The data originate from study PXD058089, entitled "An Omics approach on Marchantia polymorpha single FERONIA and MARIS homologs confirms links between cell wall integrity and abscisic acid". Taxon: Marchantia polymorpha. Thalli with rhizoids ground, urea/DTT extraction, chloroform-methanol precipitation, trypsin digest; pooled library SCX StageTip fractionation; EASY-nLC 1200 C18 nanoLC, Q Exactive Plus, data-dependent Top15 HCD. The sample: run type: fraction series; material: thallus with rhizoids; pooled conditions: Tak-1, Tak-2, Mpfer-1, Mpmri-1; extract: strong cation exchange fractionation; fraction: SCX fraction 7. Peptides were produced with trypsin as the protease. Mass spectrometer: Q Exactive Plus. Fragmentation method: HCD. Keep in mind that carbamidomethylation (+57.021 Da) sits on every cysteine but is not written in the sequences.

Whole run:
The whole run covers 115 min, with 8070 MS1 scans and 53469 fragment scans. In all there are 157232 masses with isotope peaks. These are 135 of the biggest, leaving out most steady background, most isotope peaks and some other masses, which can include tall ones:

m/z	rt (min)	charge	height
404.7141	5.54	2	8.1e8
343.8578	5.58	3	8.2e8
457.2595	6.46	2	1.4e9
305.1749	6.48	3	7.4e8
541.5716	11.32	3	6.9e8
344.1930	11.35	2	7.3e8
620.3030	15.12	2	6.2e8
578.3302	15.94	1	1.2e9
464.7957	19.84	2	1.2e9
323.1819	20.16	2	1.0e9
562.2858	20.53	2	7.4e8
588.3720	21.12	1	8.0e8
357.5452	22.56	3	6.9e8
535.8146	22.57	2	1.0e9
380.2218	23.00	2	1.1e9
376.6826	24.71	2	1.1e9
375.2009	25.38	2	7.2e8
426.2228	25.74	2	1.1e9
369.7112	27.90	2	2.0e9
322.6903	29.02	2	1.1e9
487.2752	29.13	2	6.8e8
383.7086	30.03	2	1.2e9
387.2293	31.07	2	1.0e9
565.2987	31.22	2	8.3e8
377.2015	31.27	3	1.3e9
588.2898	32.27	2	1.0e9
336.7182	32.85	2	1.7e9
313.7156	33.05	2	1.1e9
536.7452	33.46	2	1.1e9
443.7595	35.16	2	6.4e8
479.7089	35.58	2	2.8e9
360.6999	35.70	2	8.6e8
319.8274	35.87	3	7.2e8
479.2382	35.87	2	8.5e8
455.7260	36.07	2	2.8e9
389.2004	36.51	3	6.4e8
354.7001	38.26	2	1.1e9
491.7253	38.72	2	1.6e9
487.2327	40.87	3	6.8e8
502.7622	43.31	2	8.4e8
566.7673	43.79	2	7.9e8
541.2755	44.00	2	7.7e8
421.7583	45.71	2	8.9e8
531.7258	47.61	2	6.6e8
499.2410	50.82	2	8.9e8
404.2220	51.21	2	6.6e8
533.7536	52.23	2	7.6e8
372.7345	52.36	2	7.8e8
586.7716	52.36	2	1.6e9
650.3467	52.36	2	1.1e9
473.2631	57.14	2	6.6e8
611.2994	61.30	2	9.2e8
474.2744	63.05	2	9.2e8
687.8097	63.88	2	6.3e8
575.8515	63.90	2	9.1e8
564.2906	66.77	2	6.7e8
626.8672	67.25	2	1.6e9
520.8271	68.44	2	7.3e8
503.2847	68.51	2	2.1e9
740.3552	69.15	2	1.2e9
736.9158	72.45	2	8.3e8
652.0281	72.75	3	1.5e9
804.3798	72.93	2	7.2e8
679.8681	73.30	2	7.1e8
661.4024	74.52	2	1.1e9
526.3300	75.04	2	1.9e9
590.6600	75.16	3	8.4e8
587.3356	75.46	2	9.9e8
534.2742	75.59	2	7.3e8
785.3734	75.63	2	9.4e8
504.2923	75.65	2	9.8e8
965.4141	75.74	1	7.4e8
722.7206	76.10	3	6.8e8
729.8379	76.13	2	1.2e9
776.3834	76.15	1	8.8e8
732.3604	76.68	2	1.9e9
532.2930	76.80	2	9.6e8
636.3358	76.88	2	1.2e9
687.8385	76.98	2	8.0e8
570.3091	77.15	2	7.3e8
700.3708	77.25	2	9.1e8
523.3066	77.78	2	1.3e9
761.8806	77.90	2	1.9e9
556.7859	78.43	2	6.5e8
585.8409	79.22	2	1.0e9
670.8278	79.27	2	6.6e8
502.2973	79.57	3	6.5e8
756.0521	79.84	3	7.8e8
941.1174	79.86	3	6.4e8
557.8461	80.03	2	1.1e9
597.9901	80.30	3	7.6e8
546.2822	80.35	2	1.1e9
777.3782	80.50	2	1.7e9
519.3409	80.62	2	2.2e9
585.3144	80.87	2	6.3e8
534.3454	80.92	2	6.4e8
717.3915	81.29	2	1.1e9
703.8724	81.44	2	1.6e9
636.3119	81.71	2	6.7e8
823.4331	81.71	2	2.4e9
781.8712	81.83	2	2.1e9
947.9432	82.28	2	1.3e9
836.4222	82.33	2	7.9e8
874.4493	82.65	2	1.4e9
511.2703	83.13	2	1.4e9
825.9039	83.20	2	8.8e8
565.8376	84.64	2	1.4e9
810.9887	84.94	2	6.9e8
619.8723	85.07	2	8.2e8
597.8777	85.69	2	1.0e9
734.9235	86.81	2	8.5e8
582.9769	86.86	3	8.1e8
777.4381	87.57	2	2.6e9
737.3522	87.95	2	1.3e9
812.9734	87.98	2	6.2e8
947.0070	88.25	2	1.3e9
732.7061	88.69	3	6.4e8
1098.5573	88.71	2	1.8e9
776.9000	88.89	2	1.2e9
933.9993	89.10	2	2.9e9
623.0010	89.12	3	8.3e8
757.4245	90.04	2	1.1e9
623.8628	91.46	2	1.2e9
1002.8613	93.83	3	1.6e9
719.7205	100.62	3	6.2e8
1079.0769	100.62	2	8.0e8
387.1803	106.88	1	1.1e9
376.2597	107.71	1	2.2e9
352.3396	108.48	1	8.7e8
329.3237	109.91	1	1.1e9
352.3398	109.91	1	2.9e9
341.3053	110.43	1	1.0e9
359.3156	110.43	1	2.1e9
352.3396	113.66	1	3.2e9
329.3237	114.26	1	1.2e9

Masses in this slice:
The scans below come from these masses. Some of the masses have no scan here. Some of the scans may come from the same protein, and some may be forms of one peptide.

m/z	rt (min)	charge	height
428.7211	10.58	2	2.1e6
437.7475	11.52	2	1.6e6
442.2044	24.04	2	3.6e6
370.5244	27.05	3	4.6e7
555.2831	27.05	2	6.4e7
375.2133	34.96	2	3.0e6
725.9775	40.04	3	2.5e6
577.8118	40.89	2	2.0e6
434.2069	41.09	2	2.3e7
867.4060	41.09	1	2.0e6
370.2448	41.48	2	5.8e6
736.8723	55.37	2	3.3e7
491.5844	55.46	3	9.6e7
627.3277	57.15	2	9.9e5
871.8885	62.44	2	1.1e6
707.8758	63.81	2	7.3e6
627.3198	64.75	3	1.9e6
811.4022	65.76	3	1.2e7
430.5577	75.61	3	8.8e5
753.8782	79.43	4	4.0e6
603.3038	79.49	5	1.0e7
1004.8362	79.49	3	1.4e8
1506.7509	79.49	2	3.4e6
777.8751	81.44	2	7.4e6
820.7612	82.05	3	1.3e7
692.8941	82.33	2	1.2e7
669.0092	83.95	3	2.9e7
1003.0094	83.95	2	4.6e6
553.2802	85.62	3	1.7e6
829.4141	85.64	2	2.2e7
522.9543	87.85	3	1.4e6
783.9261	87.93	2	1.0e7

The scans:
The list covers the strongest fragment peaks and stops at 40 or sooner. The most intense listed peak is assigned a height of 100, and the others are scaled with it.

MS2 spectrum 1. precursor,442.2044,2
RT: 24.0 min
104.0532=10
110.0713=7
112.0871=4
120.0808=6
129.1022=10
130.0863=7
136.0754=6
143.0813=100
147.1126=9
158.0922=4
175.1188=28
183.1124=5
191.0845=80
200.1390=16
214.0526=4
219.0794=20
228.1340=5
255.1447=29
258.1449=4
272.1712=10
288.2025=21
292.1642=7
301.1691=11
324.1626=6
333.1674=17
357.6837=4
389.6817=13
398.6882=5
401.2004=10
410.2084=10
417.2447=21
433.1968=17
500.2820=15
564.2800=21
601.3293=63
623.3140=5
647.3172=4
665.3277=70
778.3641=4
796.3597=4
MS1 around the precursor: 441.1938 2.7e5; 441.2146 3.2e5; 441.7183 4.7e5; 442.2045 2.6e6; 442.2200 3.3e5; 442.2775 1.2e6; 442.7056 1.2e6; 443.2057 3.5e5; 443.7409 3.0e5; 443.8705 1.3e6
Peptide call: SMTM[Oxidation]EIR (0.99)
Source protein: Succinate dehydrogenase [ubiquinone] flavoprotein subunit, mitochondrial (AXG93_4142s1350, A0A176WLL3)
Fragment matches: immonium M 104.0532, immonium R-NH3 112.0871, y1-NH3+ 158.0922, y1+ 175.1188, a2+ 191.0845, b2+ 219.0794, y2+ 288.2025, y5-CH4SO++ 301.1691, y5-H2O++ 324.1626, y5++ 333.1674, y6-H2O++ 389.6817, y6++ 398.6882, y3+ 417.2447, precursor-H2O++ 433.1968, y4-CH4SO+ 500.2820, y4+ 564.2800, y5-CH4SO+ 601.3293, y5-H2O+ 647.3172, y5+ 665.3277, y6-H2O+ 778.3641

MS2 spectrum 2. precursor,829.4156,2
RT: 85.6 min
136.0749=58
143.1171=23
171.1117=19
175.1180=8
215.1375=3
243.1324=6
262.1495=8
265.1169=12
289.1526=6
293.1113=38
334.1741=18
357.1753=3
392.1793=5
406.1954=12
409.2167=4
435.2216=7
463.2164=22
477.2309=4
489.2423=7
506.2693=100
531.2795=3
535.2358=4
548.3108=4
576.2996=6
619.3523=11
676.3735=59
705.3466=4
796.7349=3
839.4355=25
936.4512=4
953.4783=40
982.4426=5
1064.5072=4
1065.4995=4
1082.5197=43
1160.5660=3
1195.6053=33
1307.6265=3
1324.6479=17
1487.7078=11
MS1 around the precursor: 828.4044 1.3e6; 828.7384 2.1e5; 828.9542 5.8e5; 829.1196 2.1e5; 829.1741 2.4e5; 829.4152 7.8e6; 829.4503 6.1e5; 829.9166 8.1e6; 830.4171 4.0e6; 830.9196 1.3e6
Peptide call: AVYELENYGLPFSR (0.99)
Source protein: Succinate dehydrogenase [ubiquinone] flavoprotein subunit, mitochondrial (AXG93_4142s1350, A0A176WLL3)
Fragment matches: immonium Y 136.0749, a2+ 143.1171, b2+ 171.1117, y1+ 175.1180, internal-EL-CO 215.1375, internal-EL 243.1324, y2+ 262.1495, internal-YE-CO 265.1169, internal-YE 293.1113, b3+ 334.1741, internal-LEN 357.1753, internal-VYE 392.1793, internal-YEL 406.1954, y3+ 409.2167, a4+ 435.2216, b4+ 463.2164, y4-NH3+ 489.2423, y4+ 506.2693, internal-YELE 535.2358, b5+ 576.2996, y5+ 619.3523, y6+ 676.3735, b6+ 705.3466, y7+ 839.4355, y8-NH3+ 936.4512, y8+ 953.4783, b8+ 982.4426, y9-H2O+ 1064.5072, y9-NH3+ 1065.4995, y9+ 1082.5197, y10+ 1195.6053, y11-NH3+ 1307.6265, y11+ 1324.6479, y12+ 1487.7078

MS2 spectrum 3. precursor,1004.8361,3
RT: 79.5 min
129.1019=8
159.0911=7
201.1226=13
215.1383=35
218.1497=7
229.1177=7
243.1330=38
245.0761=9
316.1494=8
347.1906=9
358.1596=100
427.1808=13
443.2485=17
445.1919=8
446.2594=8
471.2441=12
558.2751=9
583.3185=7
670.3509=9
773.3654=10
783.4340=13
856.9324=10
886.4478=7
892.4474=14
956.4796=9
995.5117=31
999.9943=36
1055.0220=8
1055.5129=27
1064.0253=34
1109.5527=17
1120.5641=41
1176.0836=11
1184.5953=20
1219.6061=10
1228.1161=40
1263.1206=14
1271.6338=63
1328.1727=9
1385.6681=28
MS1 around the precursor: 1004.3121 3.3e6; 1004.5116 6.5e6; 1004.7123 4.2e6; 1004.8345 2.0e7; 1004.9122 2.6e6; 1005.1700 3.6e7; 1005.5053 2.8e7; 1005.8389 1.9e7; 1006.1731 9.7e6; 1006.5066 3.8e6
Peptide call: IEDLSSQLQSQAAEQFKNPDLSHVEAK (0.99)
Source protein: NAC-A/B domain-containing protein (AXG93_1406s1270, A0A176W222)
Fragment matches: y1-H2O+ 129.1019, y2-NH3+ 201.1226, a2+ 215.1383, y2+ 218.1497, internal-DL 229.1177, b2+ 243.1330, internal-ED 245.0761, internal-DLS 316.1494, y3+ 347.1906, b3+ 358.1596, a4+ 443.2485, internal-EDLS 445.1919, y4+ 446.2594, b4+ 471.2441, b5+ 558.2751, y5+ 583.3185, y6+ 670.3509, b7+ 773.3654, y7+ 783.4340, y15++ 856.9324, b8+ 886.4478, y16++ 892.4474, y17++ 956.4796, y9+ 995.5117, y18++ 999.9943, y19-H2O++ 1055.0220, y19-NH3++ 1055.5129, y19++ 1064.0253, y10+ 1109.5527, y20++ 1120.5641, y21-NH3++ 1176.0836, y21++ 1184.5953, y22-NH3++ 1219.6061, y22++ 1228.1161, y23-NH3++ 1263.1206, y23++ 1271.6338, y24++ 1328.1727

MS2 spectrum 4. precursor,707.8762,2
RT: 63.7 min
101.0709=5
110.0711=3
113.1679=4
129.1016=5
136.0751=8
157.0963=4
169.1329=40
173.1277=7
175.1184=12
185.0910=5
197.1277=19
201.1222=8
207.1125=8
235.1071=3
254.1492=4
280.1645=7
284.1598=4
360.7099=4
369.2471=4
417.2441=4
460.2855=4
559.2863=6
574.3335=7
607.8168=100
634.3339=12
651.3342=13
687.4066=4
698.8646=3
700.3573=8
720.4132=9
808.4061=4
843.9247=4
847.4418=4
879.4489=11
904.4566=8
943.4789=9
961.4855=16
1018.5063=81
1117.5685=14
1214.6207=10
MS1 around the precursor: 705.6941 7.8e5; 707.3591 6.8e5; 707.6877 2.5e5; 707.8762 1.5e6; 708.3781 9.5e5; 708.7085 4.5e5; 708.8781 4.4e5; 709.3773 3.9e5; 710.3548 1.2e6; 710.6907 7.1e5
Peptide call: ISPVGGGCINTALR (0.99)
Source protein: Protein-ribulosamine 3-kinase, chloroplastic (Mp_4g12660, A0AAF6B992)
Fragment matches: internal-VG-CO 129.1016, internal-VG 157.0963, internal-PV-CO 169.1329, a2+ 173.1277, y1+ 175.1184, internal-SP 185.0910, internal-PV 197.1277, b2+ 201.1222, internal-PVG 254.1492, b3-H2O+ 280.1645, internal-SPV 284.1598, y4+ 460.2855, y11++ 559.2863, y5+ 574.3335, y12++ 607.8168, y13++ 651.3342, y6+ 687.4066, precursor-H2O++ 698.8646, y7+ 847.4418, y8+ 904.4566, y9-H2O+ 943.4789, y9+ 961.4855, y10+ 1018.5063, y11+ 1117.5685, y12+ 1214.6207

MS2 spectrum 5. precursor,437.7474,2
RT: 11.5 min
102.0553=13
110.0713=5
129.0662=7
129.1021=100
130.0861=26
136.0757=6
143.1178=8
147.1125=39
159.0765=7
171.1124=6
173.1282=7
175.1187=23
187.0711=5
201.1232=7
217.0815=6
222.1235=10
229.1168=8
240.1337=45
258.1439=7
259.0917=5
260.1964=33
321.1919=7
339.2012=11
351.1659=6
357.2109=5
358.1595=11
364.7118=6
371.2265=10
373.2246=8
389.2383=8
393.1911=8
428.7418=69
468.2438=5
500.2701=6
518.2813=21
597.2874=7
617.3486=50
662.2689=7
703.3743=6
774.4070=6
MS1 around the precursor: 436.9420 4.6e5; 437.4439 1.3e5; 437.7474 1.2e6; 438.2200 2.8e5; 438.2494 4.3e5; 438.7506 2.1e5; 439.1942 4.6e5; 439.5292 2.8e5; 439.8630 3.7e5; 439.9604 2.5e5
Peptide call: EKVEELK (0.90)
Fragment matches: a1+ 102.0553, y1-H2O+ 129.1021, y1-NH3+ 130.0861, y1+ 147.1125, internal-VE-CO 201.1232, internal-VE 229.1168, b2-H2O+ 240.1337, b2+ 258.1439, internal-EE 259.0917, y2+ 260.1964, b3-H2O+ 339.2012, b3+ 357.2109, internal-VEE 358.1595, y6-NH3++ 364.7118, y3-H2O+ 371.2265, y6++ 373.2246, y3+ 389.2383, precursor-H2O++ 428.7418, b4-H2O+ 468.2438, y4-H2O+ 500.2701, y4+ 518.2813, b5-H2O+ 597.2874, y5+ 617.3486

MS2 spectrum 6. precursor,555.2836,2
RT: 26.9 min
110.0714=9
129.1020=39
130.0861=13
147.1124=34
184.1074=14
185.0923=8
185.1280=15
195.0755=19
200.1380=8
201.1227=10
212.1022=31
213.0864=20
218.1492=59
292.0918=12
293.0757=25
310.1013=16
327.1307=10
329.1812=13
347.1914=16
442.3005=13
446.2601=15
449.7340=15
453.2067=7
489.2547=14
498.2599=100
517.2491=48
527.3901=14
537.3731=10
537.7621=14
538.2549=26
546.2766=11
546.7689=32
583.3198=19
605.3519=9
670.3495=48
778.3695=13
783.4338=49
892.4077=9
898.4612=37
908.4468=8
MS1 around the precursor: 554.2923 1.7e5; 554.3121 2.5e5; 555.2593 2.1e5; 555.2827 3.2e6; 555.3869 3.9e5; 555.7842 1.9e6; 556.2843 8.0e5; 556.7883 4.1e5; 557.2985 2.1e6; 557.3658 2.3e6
Relative to scan 3, this peptide measures about 1902.93 Da lighter. The peaks in common include that scan's y2+, y3+, y4+, y5+, y6+ and y7+.
Peptide call: NPDLSHVEAK (0.99)
Source protein: NAC-A/B domain-containing protein (AXG93_1406s1270, A0A176W222)
Fragment matches: immonium H 110.0714, y1-H2O+ 129.1020, y1-NH3+ 130.0861, y1+ 147.1124, a2+ 184.1074, internal-PD-CO 185.0923, b2-NH3+ 195.0755, y2-H2O+ 200.1380, y2-NH3+ 201.1227, b2+ 212.1022, internal-PD 213.0864, y2+ 218.1492, b3-NH3+ 310.1013, b3+ 327.1307, y3-H2O+ 329.1812, y3+ 347.1914, y4+ 446.2601, y8++ 449.7340, internal-DLSH 453.2067, y9-H2O++ 489.2547, y9++ 498.2599, precursor-H2O++ 546.2766, precursor-NH3++ 546.7689, y5+ 583.3198, y6+ 670.3495, y7+ 783.4338, b8+ 892.4077, y8+ 898.4612

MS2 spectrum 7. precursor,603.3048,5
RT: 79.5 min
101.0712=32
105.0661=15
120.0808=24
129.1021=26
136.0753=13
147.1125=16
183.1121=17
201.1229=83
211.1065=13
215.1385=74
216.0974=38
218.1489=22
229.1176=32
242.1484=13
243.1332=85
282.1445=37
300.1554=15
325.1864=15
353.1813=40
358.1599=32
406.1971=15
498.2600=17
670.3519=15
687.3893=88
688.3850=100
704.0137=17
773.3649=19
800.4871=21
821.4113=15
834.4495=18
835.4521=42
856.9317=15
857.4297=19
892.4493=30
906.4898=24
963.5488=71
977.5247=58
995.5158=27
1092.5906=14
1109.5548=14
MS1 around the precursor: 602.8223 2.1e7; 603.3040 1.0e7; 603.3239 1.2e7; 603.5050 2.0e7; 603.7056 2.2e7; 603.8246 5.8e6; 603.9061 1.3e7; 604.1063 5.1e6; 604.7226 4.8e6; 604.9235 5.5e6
The same neutral mass as scan 3, in a different charge state and at about the same time. Recurring here: that scan's b3+, b7+, y2+, y6+, y9+, y10+, y15++ and y16++.
Peptide call: IEDLSSQLQSQAAEQFKNPDLSHVEAK (0.90)
Source protein: NAC-A/B domain-containing protein (AXG93_1406s1270, A0A176W222)
Fragment matches: immonium Q 101.0712, immonium F 120.0808, y1-H2O+ 129.1021, y1+ 147.1125, y2-NH3+ 201.1229, a2+ 215.1385, y2+ 218.1489, b2+ 243.1332, y8+++ 300.1554, b3+ 358.1599, y9++ 498.2600, y6+ 670.3519, b7+ 773.3649, y14++ 821.4113, y15++ 856.9317, y15++ M+1 857.4297, y16++ 892.4493, y9+ 995.5158, y10+ 1109.5548
Likely co-fragmented peptide: IEYLAENILK/2 at m/z 603.34, with b3+ 406.1971, y7+ 800.4871, y8+ 963.5488, y9+ 1092.5906

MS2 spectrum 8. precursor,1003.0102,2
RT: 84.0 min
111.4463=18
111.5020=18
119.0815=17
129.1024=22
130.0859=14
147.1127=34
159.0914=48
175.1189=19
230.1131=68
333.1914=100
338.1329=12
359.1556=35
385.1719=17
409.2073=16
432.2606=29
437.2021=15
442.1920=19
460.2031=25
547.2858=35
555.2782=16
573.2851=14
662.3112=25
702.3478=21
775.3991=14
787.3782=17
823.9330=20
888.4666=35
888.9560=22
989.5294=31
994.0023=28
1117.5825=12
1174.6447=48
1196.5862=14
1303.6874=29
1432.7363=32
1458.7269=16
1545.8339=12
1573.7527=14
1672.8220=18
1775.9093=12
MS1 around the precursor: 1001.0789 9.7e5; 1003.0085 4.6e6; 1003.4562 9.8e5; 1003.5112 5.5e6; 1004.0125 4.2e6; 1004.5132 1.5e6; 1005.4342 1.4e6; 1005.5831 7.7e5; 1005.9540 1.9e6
Peptide call: TQETLEEGKTLIDDVWK (0.99)
Source protein: Succinate dehydrogenase [ubiquinone] flavoprotein subunit, mitochondrial (AXG93_4142s1350, A0A176WLL3)
Fragment matches: y1-H2O+ 129.1024, y1-NH3+ 130.0859, y1+ 147.1127, immonium W 159.0914, b2+ 230.1131, y2+ 333.1914, b3+ 359.1556, y3+ 432.2606, b4-H2O+ 442.1920, b4+ 460.2031, y4+ 547.2858, b5-H2O+ 555.2782, b5+ 573.2851, y5+ 662.3112, y6+ 775.3991, b14++ 787.3782, y14++ 823.9330, y8+ 989.5294, precursor-H2O++ 994.0023, y10+ 1174.6447, y11+ 1303.6874, y12+ 1432.7363, b13+ 1458.7269, b14+ 1573.7527, b15+ 1672.8220, y15+ 1775.9093

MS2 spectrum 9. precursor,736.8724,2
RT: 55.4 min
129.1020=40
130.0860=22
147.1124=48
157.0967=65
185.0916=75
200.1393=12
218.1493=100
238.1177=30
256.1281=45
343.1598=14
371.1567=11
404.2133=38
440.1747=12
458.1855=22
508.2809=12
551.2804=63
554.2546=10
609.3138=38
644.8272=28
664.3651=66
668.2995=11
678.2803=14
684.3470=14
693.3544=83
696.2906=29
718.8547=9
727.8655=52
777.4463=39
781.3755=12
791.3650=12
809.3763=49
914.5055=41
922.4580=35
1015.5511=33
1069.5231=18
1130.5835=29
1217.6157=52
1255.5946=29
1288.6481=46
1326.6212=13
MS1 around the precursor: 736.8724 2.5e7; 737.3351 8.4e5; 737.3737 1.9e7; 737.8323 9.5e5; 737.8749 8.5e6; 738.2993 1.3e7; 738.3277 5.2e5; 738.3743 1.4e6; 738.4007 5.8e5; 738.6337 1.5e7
Peptide call: SPASDTHIIFGEAK (0.99)
Source protein: NAC-A/B domain-containing protein (AXG93_1406s1270, A0A176W222)
Fragment matches: y1-H2O+ 129.1020, y1-NH3+ 130.0860, y1+ 147.1124, a2+ 157.0967, b2+ 185.0916, y2-H2O+ 200.1393, y2+ 218.1493, b3-H2O+ 238.1177, b3+ 256.1281, b4+ 343.1598, internal-PASD 371.1567, y4+ 404.2133, b5-H2O+ 440.1747, b5+ 458.1855, y9++ 508.2809, y5+ 551.2804, y11++ 609.3138, y12++ 644.8272, y6+ 664.3651, a7+ 668.2995, b7-H2O+ 678.2803, y13-H2O++ 684.3470, y13++ 693.3544, b7+ 696.2906, precursor-H2O++ 727.8655, y7+ 777.4463, a8+ 781.3755, b8-H2O+ 791.3650, b8+ 809.3763, y8+ 914.5055, b9+ 922.4580, y9+ 1015.5511, b10+ 1069.5231, y10+ 1130.5835, y11+ 1217.6157, b12+ 1255.5946, y12+ 1288.6481, b13+ 1326.6212

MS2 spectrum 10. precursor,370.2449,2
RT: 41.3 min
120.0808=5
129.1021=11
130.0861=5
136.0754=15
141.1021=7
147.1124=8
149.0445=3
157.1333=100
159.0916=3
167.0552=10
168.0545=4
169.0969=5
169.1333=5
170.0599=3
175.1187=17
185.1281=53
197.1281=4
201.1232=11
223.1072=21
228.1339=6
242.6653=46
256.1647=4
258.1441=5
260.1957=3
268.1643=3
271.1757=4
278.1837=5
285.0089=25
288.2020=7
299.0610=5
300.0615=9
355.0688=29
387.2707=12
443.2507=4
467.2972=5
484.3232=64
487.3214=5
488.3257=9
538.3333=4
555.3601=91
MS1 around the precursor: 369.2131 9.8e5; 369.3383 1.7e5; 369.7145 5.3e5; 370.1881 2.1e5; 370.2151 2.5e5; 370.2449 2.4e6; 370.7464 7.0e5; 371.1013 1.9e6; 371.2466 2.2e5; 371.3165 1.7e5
Peptide call: AIAPVIR (0.99)
Source protein: Thioredoxin domain-containing protein (Mp_5g24280, A0AAF6BLS0)
Fragment matches: internal-AP-CO 141.1021, a2+ 157.1333, internal-AP 169.0969, internal-PV-CO 169.1333, y1+ 175.1187, b2+ 185.1281, internal-PV 197.1281, y4++ 242.6653, b3+ 256.1647, internal-APV 268.1643, y2-NH3+ 271.1757, y5++ 278.1837, y2+ 288.2020, y3+ 387.2707, y4-NH3+ 467.2972, y4+ 484.3232, y5-NH3+ 538.3333, y5+ 555.3601

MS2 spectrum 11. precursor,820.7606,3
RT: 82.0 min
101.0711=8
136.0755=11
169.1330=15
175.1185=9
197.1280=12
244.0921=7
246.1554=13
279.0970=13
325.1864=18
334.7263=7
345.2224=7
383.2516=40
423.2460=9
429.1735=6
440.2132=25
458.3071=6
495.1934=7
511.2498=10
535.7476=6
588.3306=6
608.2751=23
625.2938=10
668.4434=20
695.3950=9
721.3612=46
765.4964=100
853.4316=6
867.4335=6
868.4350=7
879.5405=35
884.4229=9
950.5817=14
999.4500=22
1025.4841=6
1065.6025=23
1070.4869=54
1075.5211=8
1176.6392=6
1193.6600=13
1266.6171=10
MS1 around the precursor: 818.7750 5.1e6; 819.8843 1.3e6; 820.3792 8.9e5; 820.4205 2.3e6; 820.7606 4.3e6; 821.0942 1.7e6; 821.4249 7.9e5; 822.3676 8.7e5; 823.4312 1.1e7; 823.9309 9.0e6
Peptide call: HNQDLIYDAPVQDANPPLLVAR via the M+1 peak (0.99)
Source protein: Uncharacterized protein (AXG93_1748s1240, A0A176VIP1)
Fragment matches: immonium Q 101.0711, immonium Y 136.0755, internal-PV-CO 169.1330, y1+ 175.1185, internal-PV 197.1280, internal-QD 244.0921, y2+ 246.1554, internal-YD 279.0970, internal-PVQ 325.1864, y6++ 334.7263, y3+ 345.2224, y7++ 383.2516, internal-QDAN 429.1735, internal-PVQD 440.2132, y4+ 458.3071, b4+ 495.1934, internal-PVQDA 511.2498, b9++ 535.7476, y11-H2O++ 588.3306, b5+ 608.2751, b11-NH3++ 625.2938, y6+ 668.4434, y13++ 695.3950, b6+ 721.3612, y7+ 765.4964, y8+ 879.5405, b7+ 884.4229, y9+ 950.5817, b8+ 999.4500, y10+ 1065.6025, b9+ 1070.4869, y11-NH3+ 1176.6392, y11+ 1193.6600, b11+ 1266.6171

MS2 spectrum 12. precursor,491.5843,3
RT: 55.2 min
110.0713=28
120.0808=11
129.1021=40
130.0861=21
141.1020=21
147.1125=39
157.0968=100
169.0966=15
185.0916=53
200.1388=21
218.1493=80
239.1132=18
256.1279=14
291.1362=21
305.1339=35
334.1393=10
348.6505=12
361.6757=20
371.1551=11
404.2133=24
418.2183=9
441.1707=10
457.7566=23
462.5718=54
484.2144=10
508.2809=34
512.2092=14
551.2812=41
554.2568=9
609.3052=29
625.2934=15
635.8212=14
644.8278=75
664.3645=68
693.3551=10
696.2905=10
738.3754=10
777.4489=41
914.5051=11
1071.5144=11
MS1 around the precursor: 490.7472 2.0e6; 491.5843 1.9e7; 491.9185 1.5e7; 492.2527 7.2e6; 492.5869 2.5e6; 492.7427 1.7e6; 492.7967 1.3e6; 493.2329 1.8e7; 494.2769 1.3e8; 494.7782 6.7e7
Same neutral mass as scan 9, at another charge and at about the same time. The peaks in common include that scan's y5+, y6+, y7+, y8+, y9++, y11++, y12++ and y13++.
Peptide call: SPASDTHIIFGEAK (0.99)
Source protein: NAC-A/B domain-containing protein (AXG93_1406s1270, A0A176W222)
Fragment matches: immonium H 110.0713, immonium F 120.0808, y1-H2O+ 129.1021, y1-NH3+ 130.0861, internal-PA-CO 141.1020, y1+ 147.1125, a2+ 157.0968, internal-PA 169.0966, b2+ 185.0916, y2-H2O+ 200.1388, y2+ 218.1493, internal-TH 239.1132, b3+ 256.1279, internal-FGE 334.1393, b7++ 348.6505, internal-PASD 371.1551, y4+ 404.2133, internal-SDTH 441.1707, y8++ 457.7566, y13+++ 462.5718, y9++ 508.2809, y5+ 551.2812, y11++ 609.3052, y12-H2O++ 635.8212, y12++ 644.8278, y6+ 664.3645, y13++ 693.3551, b7+ 696.2905, y7+ 777.4489, y8+ 914.5051

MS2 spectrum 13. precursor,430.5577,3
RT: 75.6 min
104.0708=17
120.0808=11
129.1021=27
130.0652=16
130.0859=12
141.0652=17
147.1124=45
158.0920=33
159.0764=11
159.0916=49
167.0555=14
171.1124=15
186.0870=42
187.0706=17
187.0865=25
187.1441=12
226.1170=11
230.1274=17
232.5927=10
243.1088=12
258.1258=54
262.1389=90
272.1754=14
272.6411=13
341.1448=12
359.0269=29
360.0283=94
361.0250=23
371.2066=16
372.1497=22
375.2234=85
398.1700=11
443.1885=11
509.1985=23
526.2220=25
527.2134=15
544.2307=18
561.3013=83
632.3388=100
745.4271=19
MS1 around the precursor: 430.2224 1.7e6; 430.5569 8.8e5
Peptide call: NAGEATIAWLDK via the M+1 peak (0.99)
Source protein: Succinate dehydrogenase [ubiquinone] flavoprotein subunit, mitochondrial (AXG93_4142s1350, A0A176WLL3)
Fragment matches: y1-H2O+ 129.1021, y1-NH3+ 130.0859, y1+ 147.1124, a2+ 158.0920, internal-GE-CO 159.0764, immonium W 159.0916, b2+ 186.0870, internal-GE 187.0706, b3+ 243.1088, y2+ 262.1389, y4-NH3++ 272.6411, internal-IAW 371.2066, b4+ 372.1497, y3+ 375.2234, b5+ 443.1885, b6-H2O+ 526.2220, b6-NH3+ 527.2134, b6+ 544.2307, y4+ 561.3013, y5+ 632.3388, y6+ 745.4271

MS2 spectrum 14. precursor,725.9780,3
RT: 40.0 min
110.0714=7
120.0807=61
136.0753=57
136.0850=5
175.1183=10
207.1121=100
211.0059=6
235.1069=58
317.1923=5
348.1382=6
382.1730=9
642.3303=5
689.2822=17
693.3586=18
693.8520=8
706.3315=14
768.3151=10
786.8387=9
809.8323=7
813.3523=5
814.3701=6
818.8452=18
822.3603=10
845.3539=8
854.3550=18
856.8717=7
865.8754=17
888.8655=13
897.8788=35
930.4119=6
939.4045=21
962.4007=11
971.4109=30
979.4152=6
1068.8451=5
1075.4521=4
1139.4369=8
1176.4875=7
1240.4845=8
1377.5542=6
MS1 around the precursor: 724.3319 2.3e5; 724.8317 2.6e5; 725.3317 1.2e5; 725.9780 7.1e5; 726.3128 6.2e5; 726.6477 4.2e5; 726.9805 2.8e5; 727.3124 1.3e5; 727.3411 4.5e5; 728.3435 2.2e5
Peptide call: AYFSATSAHTCTGDGNAM[Oxidation]AAR (0.99)
Source protein: Succinate dehydrogenase [ubiquinone] flavoprotein subunit, mitochondrial (AXG93_4142s1350, A0A176WLL3)
Fragment matches: immonium H 110.0714, immonium F 120.0807, immonium Y 136.0753, y1+ 175.1183, a2+ 207.1121, b2+ 235.1069, y3+ 317.1923, b3+ 382.1730, y7-CH4SO+ 642.3303, y13++ 689.2822, y7+ 706.3315, y15++ 768.3151, y16-CH4SO++ 786.8387, y16-H2O++ 809.8323, y16++ 818.8452, y17-CH4SO++ 822.3603, y17-H2O++ 845.3539, y17++ 854.3550, y18-CH4SO++ 865.8754, y18-H2O++ 888.8655, y18++ 897.8788, y19-CH4SO++ 939.4045, y10-NH3+ 962.4007, y19++ 971.4109, y10+ 979.4152, y11-CH4SO+ 1075.4521, y11+ 1139.4369, y12+ 1240.4845, y13+ 1377.5542

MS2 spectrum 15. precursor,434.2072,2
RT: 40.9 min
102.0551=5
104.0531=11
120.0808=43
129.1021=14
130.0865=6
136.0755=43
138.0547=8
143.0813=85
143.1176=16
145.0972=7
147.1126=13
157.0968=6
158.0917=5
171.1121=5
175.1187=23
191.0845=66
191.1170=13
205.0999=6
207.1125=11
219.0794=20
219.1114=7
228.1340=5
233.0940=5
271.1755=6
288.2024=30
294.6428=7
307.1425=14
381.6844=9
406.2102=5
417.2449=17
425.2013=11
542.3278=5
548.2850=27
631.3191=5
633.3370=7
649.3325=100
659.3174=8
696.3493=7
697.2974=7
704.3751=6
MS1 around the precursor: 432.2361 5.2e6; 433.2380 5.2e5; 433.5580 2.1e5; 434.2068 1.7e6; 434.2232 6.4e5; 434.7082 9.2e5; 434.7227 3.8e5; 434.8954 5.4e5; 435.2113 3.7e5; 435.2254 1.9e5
Against scan 1, this peptide measures about 15.99 Da lighter. Shared peaks include scan 1's b2+, y1+, y2+ and y3+. Shifted by that mass: that scan's y4+ to 548.2850, y5+ to 649.3325.
Peptide call: SMTMEIR (0.99)
Source protein: Succinate dehydrogenase [ubiquinone] flavoprotein subunit, mitochondrial (AXG93_4142s1350, A0A176WLL3)
Fragment matches: immonium E 102.0551, immonium M 104.0531, y1-NH3+ 158.0917, y1+ 175.1187, a2+ 191.0845, internal-MT-CO 205.0999, b2+ 219.0794, internal-MT 233.0940, y2-NH3+ 271.1755, y2+ 288.2024, y6-H2O++ 381.6844, y3+ 417.2449, precursor-H2O++ 425.2013, y4+ 548.2850, y5-H2O+ 631.3191, y5+ 649.3325

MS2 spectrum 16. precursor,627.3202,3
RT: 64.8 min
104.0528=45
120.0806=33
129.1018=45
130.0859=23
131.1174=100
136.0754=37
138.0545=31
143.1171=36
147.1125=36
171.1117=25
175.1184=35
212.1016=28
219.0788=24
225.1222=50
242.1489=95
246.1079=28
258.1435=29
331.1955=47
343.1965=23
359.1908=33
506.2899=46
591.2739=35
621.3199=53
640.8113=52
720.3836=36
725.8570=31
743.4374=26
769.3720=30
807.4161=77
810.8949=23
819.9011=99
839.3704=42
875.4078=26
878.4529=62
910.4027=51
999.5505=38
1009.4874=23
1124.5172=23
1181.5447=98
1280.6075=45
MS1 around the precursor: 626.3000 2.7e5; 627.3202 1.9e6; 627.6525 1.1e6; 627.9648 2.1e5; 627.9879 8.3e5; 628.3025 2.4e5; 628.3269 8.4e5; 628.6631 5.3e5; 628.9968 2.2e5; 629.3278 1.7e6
Peptide call: LQTSGIVGDMASVDGSSKK (0.99)
Source protein: Patatin (Mp_5g21740, A0AAF6BKW0)
Fragment matches: immonium M 104.0528, y1-H2O+ 129.1018, y1-NH3+ 130.0859, internal-GI-CO 143.1171, y1+ 147.1125, internal-GI 171.1117, b2-NH3+ 225.1222, b2+ 242.1489, internal-TSG 246.1079, internal-SGI 258.1435, b3+ 343.1965, internal-TSGI 359.1908, y5+ 506.2899, y12++ 591.2739, y6+ 621.3199, y13++ 640.8113, y7+ 720.3836, y15++ 725.8570, y16++ 769.3720, y8+ 807.4161, y17-H2O++ 810.8949, y17++ 819.9011, y18-NH3++ 875.4078, y9+ 878.4529, y10+ 1009.4874, y11+ 1124.5172, y12+ 1181.5447, y13+ 1280.6075

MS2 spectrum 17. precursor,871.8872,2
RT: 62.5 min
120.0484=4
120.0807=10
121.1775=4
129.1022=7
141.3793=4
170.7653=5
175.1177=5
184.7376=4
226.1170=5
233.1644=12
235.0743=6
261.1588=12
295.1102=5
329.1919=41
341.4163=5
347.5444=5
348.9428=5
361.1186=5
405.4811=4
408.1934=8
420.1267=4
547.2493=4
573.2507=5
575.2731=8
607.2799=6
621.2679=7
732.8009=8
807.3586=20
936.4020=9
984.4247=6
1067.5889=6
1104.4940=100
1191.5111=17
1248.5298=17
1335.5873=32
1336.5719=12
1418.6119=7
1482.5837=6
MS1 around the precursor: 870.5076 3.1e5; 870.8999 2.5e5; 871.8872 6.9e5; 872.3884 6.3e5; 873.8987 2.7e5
Peptide call: LFM[Oxidation]SGSPAEAEYDGPR (0.99)
Source protein: Thioredoxin domain-containing protein (Mp_5g24280, A0AAF6BLS0)
Fragment matches: immonium F 120.0807, y1+ 175.1177, a2+ 233.1644, internal-M[Oxidation]S 235.0743, b2+ 261.1588, internal-FM[Oxidation] 295.1102, y3+ 329.1919, b3+ 408.1934, y5+ 607.2799, b6-H2O+ 621.2679, y14-H2O++ 732.8009, b8+ 807.3586, b9+ 936.4020, y10+ 1104.4940, y11+ 1191.5111, y12+ 1248.5298, y13+ 1335.5873, y14-CH4SO+ 1418.6119, y14+ 1482.5837

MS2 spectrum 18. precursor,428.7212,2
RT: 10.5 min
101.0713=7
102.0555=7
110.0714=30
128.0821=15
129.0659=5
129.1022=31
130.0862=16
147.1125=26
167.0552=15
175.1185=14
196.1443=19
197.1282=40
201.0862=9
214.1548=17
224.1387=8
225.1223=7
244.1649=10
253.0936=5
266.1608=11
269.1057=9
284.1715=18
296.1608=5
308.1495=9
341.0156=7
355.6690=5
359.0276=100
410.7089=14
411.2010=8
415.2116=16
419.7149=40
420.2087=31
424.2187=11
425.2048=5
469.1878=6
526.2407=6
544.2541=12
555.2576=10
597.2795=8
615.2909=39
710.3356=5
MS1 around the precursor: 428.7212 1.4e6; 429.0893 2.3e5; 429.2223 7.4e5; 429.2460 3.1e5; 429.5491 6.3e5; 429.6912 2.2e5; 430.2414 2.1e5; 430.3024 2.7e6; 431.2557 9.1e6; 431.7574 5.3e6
Peptide call: QLAEMHK (0.99)
Source protein: Protein-ribulosamine 3-kinase, chloroplastic (Mp_4g12660, A0AAF6B992)
Fragment matches: a1+ 101.0713, immonium E 102.0555, immonium H 110.0714, y1-H2O+ 129.1022, y1-NH3+ 130.0862, y1+ 147.1125, internal-AE 201.0862, a2+ 214.1548, b2-H2O+ 224.1387, b2-NH3+ 225.1223, y2-H2O+ 266.1608, internal-MH 269.1057, y2+ 284.1715, b3-NH3+ 296.1608, y5++ 308.1495, b6++ 355.6690, y3+ 415.2116, precursor-H2O++ 419.7149, precursor-NH3++ 420.2087, b4-H2O+ 424.2187, b4-NH3+ 425.2048, internal-AEMH 469.1878, y4-H2O+ 526.2407, y4+ 544.2541, b5-H2O+ 555.2576, y5-H2O+ 597.2795, y5+ 615.2909

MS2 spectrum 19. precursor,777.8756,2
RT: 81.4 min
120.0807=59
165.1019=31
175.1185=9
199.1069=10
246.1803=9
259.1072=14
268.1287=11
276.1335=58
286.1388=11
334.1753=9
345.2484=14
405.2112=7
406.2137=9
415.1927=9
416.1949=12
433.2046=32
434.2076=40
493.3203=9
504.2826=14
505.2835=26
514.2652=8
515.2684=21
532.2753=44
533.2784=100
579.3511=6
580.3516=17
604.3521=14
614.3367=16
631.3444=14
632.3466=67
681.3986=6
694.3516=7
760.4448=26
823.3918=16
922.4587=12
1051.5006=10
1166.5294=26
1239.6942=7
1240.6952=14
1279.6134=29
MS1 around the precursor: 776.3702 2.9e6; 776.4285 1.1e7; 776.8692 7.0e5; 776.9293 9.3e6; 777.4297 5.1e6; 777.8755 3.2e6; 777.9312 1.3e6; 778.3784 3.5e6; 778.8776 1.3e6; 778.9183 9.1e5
Peptide call: FQIDEVEENYLR (0.99)
Source protein: Patatin (Mp_5g21740, A0AAF6BKW0)
Fragment matches: immonium F 120.0807, y1+ 175.1185, b2-NH3+ 259.1072, b2+ 276.1335, y5+ 694.3516, y6+ 823.3918, y7+ 922.4587, y8+ 1051.5006, y9+ 1166.5294, y10+ 1279.6134

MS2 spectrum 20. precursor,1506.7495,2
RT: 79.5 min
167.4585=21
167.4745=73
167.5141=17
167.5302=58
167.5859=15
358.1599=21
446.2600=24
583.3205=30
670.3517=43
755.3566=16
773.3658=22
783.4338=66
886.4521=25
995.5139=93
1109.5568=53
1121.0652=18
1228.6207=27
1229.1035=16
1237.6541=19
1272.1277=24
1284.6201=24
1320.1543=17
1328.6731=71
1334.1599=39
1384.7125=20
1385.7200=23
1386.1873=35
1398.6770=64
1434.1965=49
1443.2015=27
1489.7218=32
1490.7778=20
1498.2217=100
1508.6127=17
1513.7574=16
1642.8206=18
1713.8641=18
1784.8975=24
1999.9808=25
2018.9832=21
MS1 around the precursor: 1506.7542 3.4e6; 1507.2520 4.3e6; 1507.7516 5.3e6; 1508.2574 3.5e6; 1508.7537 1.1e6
The same neutral mass as scan 3, in a different charge state and at about the same time. Recurring here: that scan's b7+, b8+, y4+, y5+, y6+, y7+, y9+ and y10+.
Peptide call: IEDLSSQLQSQAAEQFKNPDLSHVEAK (0.90)
Source protein: NAC-A/B domain-containing protein (AXG93_1406s1270, A0A176W222)
Fragment matches: b3+ 358.1599, y4+ 446.2600, y5+ 583.3205, y6+ 670.3517, b7-H2O+ 755.3566, b7+ 773.3658, y7+ 783.4338, b8+ 886.4521, y9+ 995.5139, y10+ 1109.5568, y11+ 1237.6541, y12+ 1384.7125, y12+ M+1 1385.7200, precursor-NH3++ 1498.2217, b18-H2O+ 1999.9808

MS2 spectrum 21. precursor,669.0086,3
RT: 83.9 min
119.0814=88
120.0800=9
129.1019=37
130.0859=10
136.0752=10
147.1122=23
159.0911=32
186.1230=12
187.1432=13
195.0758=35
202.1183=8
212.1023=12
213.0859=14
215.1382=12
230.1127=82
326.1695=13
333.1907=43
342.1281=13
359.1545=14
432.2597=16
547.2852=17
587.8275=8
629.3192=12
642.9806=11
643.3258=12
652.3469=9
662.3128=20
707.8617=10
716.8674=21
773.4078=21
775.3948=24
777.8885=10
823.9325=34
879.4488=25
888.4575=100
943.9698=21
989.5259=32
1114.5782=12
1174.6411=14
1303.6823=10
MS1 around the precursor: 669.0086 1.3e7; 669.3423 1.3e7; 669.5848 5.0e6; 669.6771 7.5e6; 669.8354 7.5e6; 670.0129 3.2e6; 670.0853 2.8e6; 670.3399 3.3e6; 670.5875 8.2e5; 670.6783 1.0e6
Same neutral mass as scan 8, at another charge and at about the same time. Shared peaks include that scan's y3+, y4+, y5+, y6+, y8+, y10+, y11+ and y14++.
Peptide call: TQETLEEGKTLIDDVWK (0.99)
Source protein: Succinate dehydrogenase [ubiquinone] flavoprotein subunit, mitochondrial (AXG93_4142s1350, A0A176WLL3)
Fragment matches: y1-H2O+ 129.1019, y1-NH3+ 130.0859, y1+ 147.1122, immonium W 159.0911, internal-GK 186.1230, internal-TL-CO 187.1432, a2+ 202.1183, b2-H2O+ 212.1023, b2-NH3+ 213.0859, internal-TL 215.1382, b2+ 230.1127, y2+ 333.1907, b3-NH3+ 342.1281, b3+ 359.1545, y3+ 432.2597, y4+ 547.2852, y10++ 587.8275, y11++ 652.3469, y5+ 662.3128, y12-H2O++ 707.8617, y12++ 716.8674, y13++ 773.4078, y6+ 775.3948, y14++ 823.9325, y15-H2O++ 879.4488, y15++ 888.4575, y16-NH3++ 943.9698, y8+ 989.5259, y10+ 1174.6411, y11+ 1303.6823

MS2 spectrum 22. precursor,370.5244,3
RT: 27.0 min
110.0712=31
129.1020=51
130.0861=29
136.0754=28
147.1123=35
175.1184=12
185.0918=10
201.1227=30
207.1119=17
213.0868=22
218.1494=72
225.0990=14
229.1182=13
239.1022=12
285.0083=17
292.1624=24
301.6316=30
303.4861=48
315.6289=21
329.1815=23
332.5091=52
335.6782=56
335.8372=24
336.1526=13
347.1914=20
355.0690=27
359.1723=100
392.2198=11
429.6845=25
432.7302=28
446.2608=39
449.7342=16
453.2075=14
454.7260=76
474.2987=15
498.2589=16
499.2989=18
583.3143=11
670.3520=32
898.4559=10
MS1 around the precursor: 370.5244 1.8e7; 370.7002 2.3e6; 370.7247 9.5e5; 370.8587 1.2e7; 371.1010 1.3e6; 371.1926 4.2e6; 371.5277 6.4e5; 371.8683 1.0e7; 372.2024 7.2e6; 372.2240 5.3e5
Same neutral mass as scan 6, at another charge and at about the same time. The peaks in common include that scan's y2+, y3+, y4+, y5+, y6+, y8+, y8++ and y9++.
Peptide call: NPDLSHVEAK (0.99)
Source protein: NAC-A/B domain-containing protein (AXG93_1406s1270, A0A176W222)
Fragment matches: immonium H 110.0712, y1-H2O+ 129.1020, y1-NH3+ 130.0861, y1+ 147.1123, y2-NH3+ 201.1227, y2+ 218.1494, y5++ 292.1624, y3-H2O+ 329.1815, y9+++ 332.5091, y6++ 335.6782, y3+ 347.1914, y7++ 392.2198, y4+ 446.2608, y8++ 449.7342, internal-DLSH 453.2075, y9++ 498.2589, y5+ 583.3143, y6+ 670.3520, y8+ 898.4559

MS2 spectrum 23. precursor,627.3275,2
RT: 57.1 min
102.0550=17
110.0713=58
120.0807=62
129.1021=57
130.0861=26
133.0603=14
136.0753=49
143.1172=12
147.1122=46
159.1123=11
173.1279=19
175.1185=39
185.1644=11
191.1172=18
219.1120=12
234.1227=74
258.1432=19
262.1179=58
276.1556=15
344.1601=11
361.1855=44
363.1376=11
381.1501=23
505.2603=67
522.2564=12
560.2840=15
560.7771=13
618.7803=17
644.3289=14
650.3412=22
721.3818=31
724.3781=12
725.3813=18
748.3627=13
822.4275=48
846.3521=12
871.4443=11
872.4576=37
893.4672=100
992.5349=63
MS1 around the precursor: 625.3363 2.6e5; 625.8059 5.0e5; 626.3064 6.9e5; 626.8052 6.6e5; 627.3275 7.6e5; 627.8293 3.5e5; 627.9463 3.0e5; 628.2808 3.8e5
Peptide call: NFVATASTLSSR (0.99)
Source protein: F-box domain-containing protein (Mp_1g12730, A0AAF6APG9)
Fragment matches: immonium F 120.0807, y1+ 175.1185, a2+ 234.1227, b2+ 262.1179, b3-NH3+ 344.1601, b3+ 361.1855, y6+ 650.3412, y7+ 721.3818, y8+ 822.4275, y9+ 893.4672, y10+ 992.5349

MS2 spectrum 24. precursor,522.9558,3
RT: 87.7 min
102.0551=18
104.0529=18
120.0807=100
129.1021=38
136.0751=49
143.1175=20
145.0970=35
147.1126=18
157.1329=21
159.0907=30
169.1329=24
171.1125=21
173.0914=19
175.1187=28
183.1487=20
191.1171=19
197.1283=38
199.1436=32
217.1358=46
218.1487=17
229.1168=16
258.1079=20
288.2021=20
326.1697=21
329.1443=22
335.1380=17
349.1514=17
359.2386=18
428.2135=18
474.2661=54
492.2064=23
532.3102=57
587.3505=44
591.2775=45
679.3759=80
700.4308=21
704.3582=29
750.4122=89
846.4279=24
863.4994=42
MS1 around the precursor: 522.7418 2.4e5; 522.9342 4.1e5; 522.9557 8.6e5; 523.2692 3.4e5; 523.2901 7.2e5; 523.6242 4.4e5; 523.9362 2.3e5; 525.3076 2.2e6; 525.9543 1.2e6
Peptide call: VAEQYLLAFSNIAK (0.99)
Source protein: Band 7 domain-containing protein (AXG93_4485s1080, A0A176WH56)
Fragment matches: immonium E 102.0551, immonium F 120.0807, y1-H2O+ 129.1021, immonium Y 136.0751, a2+ 143.1175, y1+ 147.1126, b2+ 171.1125, y2+ 218.1487, internal-EQ 258.1079, internal-AEQ 329.1443, internal-FSN 349.1514, b4+ 428.2135, internal-AEQY 492.2064, y5+ 532.3102, b5+ 591.2775, y6+ 679.3759, b6+ 704.3582, y7+ 750.4122, y8+ 863.4994

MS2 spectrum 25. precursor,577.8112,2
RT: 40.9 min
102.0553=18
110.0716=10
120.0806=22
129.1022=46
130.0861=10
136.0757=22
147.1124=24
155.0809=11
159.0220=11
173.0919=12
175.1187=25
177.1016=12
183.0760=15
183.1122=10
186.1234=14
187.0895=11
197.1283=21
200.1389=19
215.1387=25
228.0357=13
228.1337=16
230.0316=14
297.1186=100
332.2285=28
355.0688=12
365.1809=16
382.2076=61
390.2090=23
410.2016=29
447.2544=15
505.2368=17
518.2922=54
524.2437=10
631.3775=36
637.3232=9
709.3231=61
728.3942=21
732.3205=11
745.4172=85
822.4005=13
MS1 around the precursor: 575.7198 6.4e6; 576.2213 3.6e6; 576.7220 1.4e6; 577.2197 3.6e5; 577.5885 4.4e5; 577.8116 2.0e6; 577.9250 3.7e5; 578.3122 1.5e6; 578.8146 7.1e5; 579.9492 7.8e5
Peptide call: [Gln->pyro-Glu]-QANINIADGKK (0.99)
Source protein: Band 7 domain-containing protein (AXG93_4485s1080, A0A176WH56)
Fragment matches: y1-H2O+ 129.1022, y1-NH3+ 130.0861, y1+ 147.1124, a2+ 155.0809, b2+ 183.0760, internal-GK 186.1234, internal-NI-CO 200.1389, internal-NI 228.1337, b3+ 297.1186, y3+ 332.2285, a4+ 382.2076, b4+ 410.2016, y4+ 447.2544, y5+ 518.2922, b5+ 524.2437, y6+ 631.3775, b6+ 637.3232, y7-NH3+ 728.3942, y7+ 745.4172

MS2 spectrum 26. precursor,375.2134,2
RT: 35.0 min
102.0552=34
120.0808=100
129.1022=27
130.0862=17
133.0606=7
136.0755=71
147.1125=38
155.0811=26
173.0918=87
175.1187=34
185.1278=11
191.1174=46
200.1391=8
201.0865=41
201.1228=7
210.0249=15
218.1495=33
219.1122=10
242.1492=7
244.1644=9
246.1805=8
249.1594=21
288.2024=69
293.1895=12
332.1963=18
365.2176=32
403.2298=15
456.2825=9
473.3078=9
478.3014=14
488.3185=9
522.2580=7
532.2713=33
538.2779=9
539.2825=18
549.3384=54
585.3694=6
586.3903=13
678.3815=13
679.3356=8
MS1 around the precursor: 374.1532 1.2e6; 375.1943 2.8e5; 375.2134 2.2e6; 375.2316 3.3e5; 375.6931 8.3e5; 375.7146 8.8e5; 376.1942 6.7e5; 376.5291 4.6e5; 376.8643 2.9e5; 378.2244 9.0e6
Peptide call: AEAIFAK (0.60) or AEALFAK (0.35)
Mass alone cannot separate the I and L versions.
Source protein: Band 7 domain-containing protein (AXG93_4485s1080, A0A176WH56)
Fragment matches, assuming the first: immonium E 102.0552, immonium F 120.0808, y1-H2O+ 129.1022, y1-NH3+ 130.0862, y1+ 147.1125, a2+ 173.0918, internal-AI 185.1278, internal-FA-CO 191.1174, y2-H2O+ 200.1391, b2+ 201.0865, y2-NH3+ 201.1228, y2+ 218.1495, internal-FA 219.1122, internal-AIF 332.1963, y3+ 365.2176, internal-AIFA 403.2298, y4+ 478.3014, b5+ 532.2713, y5+ 549.3384, y6+ 678.3815

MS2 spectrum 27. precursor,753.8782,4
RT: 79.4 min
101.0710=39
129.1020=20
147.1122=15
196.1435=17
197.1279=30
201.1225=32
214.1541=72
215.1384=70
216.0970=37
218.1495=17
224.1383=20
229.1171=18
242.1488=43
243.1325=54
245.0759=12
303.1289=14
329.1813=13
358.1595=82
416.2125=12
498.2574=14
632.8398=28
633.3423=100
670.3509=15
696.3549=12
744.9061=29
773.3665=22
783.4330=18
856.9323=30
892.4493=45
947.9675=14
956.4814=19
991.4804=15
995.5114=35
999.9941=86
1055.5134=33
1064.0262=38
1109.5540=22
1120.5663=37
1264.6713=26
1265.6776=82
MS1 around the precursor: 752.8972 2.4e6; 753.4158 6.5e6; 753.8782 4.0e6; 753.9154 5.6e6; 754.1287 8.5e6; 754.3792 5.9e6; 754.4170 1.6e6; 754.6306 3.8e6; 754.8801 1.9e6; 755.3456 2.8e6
Same neutral mass as scan 20, in a different charge state and at about the same time. The peaks in common include that scan's b3+, b7+, y6+, y7+, y9+ and y10+.
Peptide call: IEDLSSQLQSQAAEQFKNPDLSHVEAK (0.99)
Source protein: NAC-A/B domain-containing protein (AXG93_1406s1270, A0A176W222)
Fragment matches: immonium Q 101.0710, y1-H2O+ 129.1020, y1+ 147.1122, y2-NH3+ 201.1225, internal-QL-CO 214.1541, a2+ 215.1384, internal-SQ 216.0970, y2+ 218.1495, internal-DL 229.1171, internal-QL 242.1488, b2+ 243.1325, internal-ED 245.0759, internal-SSQ 303.1289, y3-H2O+ 329.1813, b3+ 358.1595, internal-LSSQ 416.2125, y9++ 498.2574, y6+ 670.3509, b7+ 773.3665, y7+ 783.4330, y15++ 856.9323, y16++ 892.4493, y17-NH3++ 947.9675, y17++ 956.4814, y18-NH3++ 991.4804, y9+ 995.5114, y18++ 999.9941, y19-NH3++ 1055.5134, y19++ 1064.0262, y10+ 1109.5540, y20++ 1120.5663

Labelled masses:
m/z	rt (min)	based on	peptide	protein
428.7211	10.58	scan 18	QLAEMHK	Protein-ribulosamine 3-kinase, chloroplastic (A0AAF6B992)
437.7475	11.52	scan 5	EKVEELK	-
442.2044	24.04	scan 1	SMTM[Oxidation]EIR	Succinate dehydrogenase [ubiquinone] flavoprotein subunit, mitochondrial (A0A176WLL3)
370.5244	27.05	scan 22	NPDLSHVEAK	NAC-A/B domain-containing protein (A0A176W222)
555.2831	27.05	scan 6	NPDLSHVEAK	NAC-A/B domain-containing protein (A0A176W222)
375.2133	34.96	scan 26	AEAIFAK (I or L uncertain)	Band 7 domain-containing protein (A0A176WH56)
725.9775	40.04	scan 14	AYFSATSAHTCTGDGNAM[Oxidation]AAR	Succinate dehydrogenase [ubiquinone] flavoprotein subunit, mitochondrial (A0A176WLL3)
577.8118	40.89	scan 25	[Gln->pyro-Glu]-QANINIADGKK	Band 7 domain-containing protein (A0A176WH56)
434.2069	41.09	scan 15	SMTMEIR	Succinate dehydrogenase [ubiquinone] flavoprotein subunit, mitochondrial (A0A176WLL3)
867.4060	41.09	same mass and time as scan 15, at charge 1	SMTMEIR	Succinate dehydrogenase [ubiquinone] flavoprotein subunit, mitochondrial (A0A176WLL3)
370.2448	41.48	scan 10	AIAPVIR	Thioredoxin domain-containing protein (A0AAF6BLS0)
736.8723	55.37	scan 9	SPASDTHIIFGEAK	NAC-A/B domain-containing protein (A0A176W222)
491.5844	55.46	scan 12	SPASDTHIIFGEAK	NAC-A/B domain-containing protein (A0A176W222)
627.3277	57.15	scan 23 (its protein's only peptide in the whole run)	NFVATASTLSSR	F-box domain-containing protein (A0AAF6APG9) (rests on one peptide)
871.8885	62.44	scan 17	LFM[Oxidation]SGSPAEAEYDGPR	Thioredoxin domain-containing protein (A0AAF6BLS0)
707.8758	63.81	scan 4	ISPVGGGCINTALR	Protein-ribulosamine 3-kinase, chloroplastic (A0AAF6B992)
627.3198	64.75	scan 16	LQTSGIVGDMASVDGSSKK	Patatin (A0AAF6BKW0)
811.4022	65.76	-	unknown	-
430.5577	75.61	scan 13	NAGEATIAWLDK via the M+1 peak	Succinate dehydrogenase [ubiquinone] flavoprotein subunit, mitochondrial (A0A176WLL3)
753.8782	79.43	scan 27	IEDLSSQLQSQAAEQFKNPDLSHVEAK	NAC-A/B domain-containing protein (A0A176W222)
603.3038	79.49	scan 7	IEDLSSQLQSQAAEQFKNPDLSHVEAK	NAC-A/B domain-containing protein (A0A176W222)
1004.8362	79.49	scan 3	IEDLSSQLQSQAAEQFKNPDLSHVEAK	NAC-A/B domain-containing protein (A0A176W222)
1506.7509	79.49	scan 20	IEDLSSQLQSQAAEQFKNPDLSHVEAK	NAC-A/B domain-containing protein (A0A176W222)
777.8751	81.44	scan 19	FQIDEVEENYLR	Patatin (A0AAF6BKW0)
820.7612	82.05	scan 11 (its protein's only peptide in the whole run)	HNQDLIYDAPVQDANPPLLVAR via the M+1 peak	Uncharacterized protein (A0A176VIP1) (rests on one peptide)
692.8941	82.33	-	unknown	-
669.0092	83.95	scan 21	TQETLEEGKTLIDDVWK	Succinate dehydrogenase [ubiquinone] flavoprotein subunit, mitochondrial (A0A176WLL3)
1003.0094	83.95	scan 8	TQETLEEGKTLIDDVWK	Succinate dehydrogenase [ubiquinone] flavoprotein subunit, mitochondrial (A0A176WLL3)
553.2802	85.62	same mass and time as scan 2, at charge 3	AVYELENYGLPFSR	Succinate dehydrogenase [ubiquinone] flavoprotein subunit, mitochondrial (A0A176WLL3)
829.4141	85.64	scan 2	AVYELENYGLPFSR	Succinate dehydrogenase [ubiquinone] flavoprotein subunit, mitochondrial (A0A176WLL3)
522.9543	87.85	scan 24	VAEQYLLAFSNIAK	Band 7 domain-containing protein (A0A176WH56)
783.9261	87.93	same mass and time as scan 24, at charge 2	VAEQYLLAFSNIAK	Band 7 domain-containing protein (A0A176WH56)

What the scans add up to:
- Scans 1, 2, 8, 13, 14, 15 and 21: 5 peptides of Succinate dehydrogenase [ubiquinone] flavoprotein subunit, mitochondrial (AXG93_4142s1350, A0A176WLL3). These scans cover residues 148-161, 262-282, 346-352, 488-499 and 529-545 of its 645 residues.
- Scans 3, 6, 7, 9, 12, 20, 22 and 27: 3 peptides of NAC-A/B domain-containing protein (AXG93_1406s1270, A0A176W222). These scans cover residues 104-144 of its 205 residues.
- Scans 4 and 18: 2 peptides of Protein-ribulosamine 3-kinase, chloroplastic (Mp_4g12660, A0AAF6B992). These scans cover residues 63-76 and 151-157 of its 334 residues.
- Scans 10 and 17: 2 peptides of Thioredoxin domain-containing protein (Mp_5g24280, A0AAF6BLS0). These scans cover residues 122-137 and 149-155 of its 465 residues.
- Scans 16 and 19: 2 peptides of Patatin (Mp_5g21740, A0AAF6BKW0). These scans cover residues 387-417 of its 500 residues.
- Scans 24, 25 and 26: 3 peptides of Band 7 domain-containing protein (AXG93_4485s1080, A0A176WH56). These scans cover residues 334-344, 366-372 and 400-413 of its 528 residues.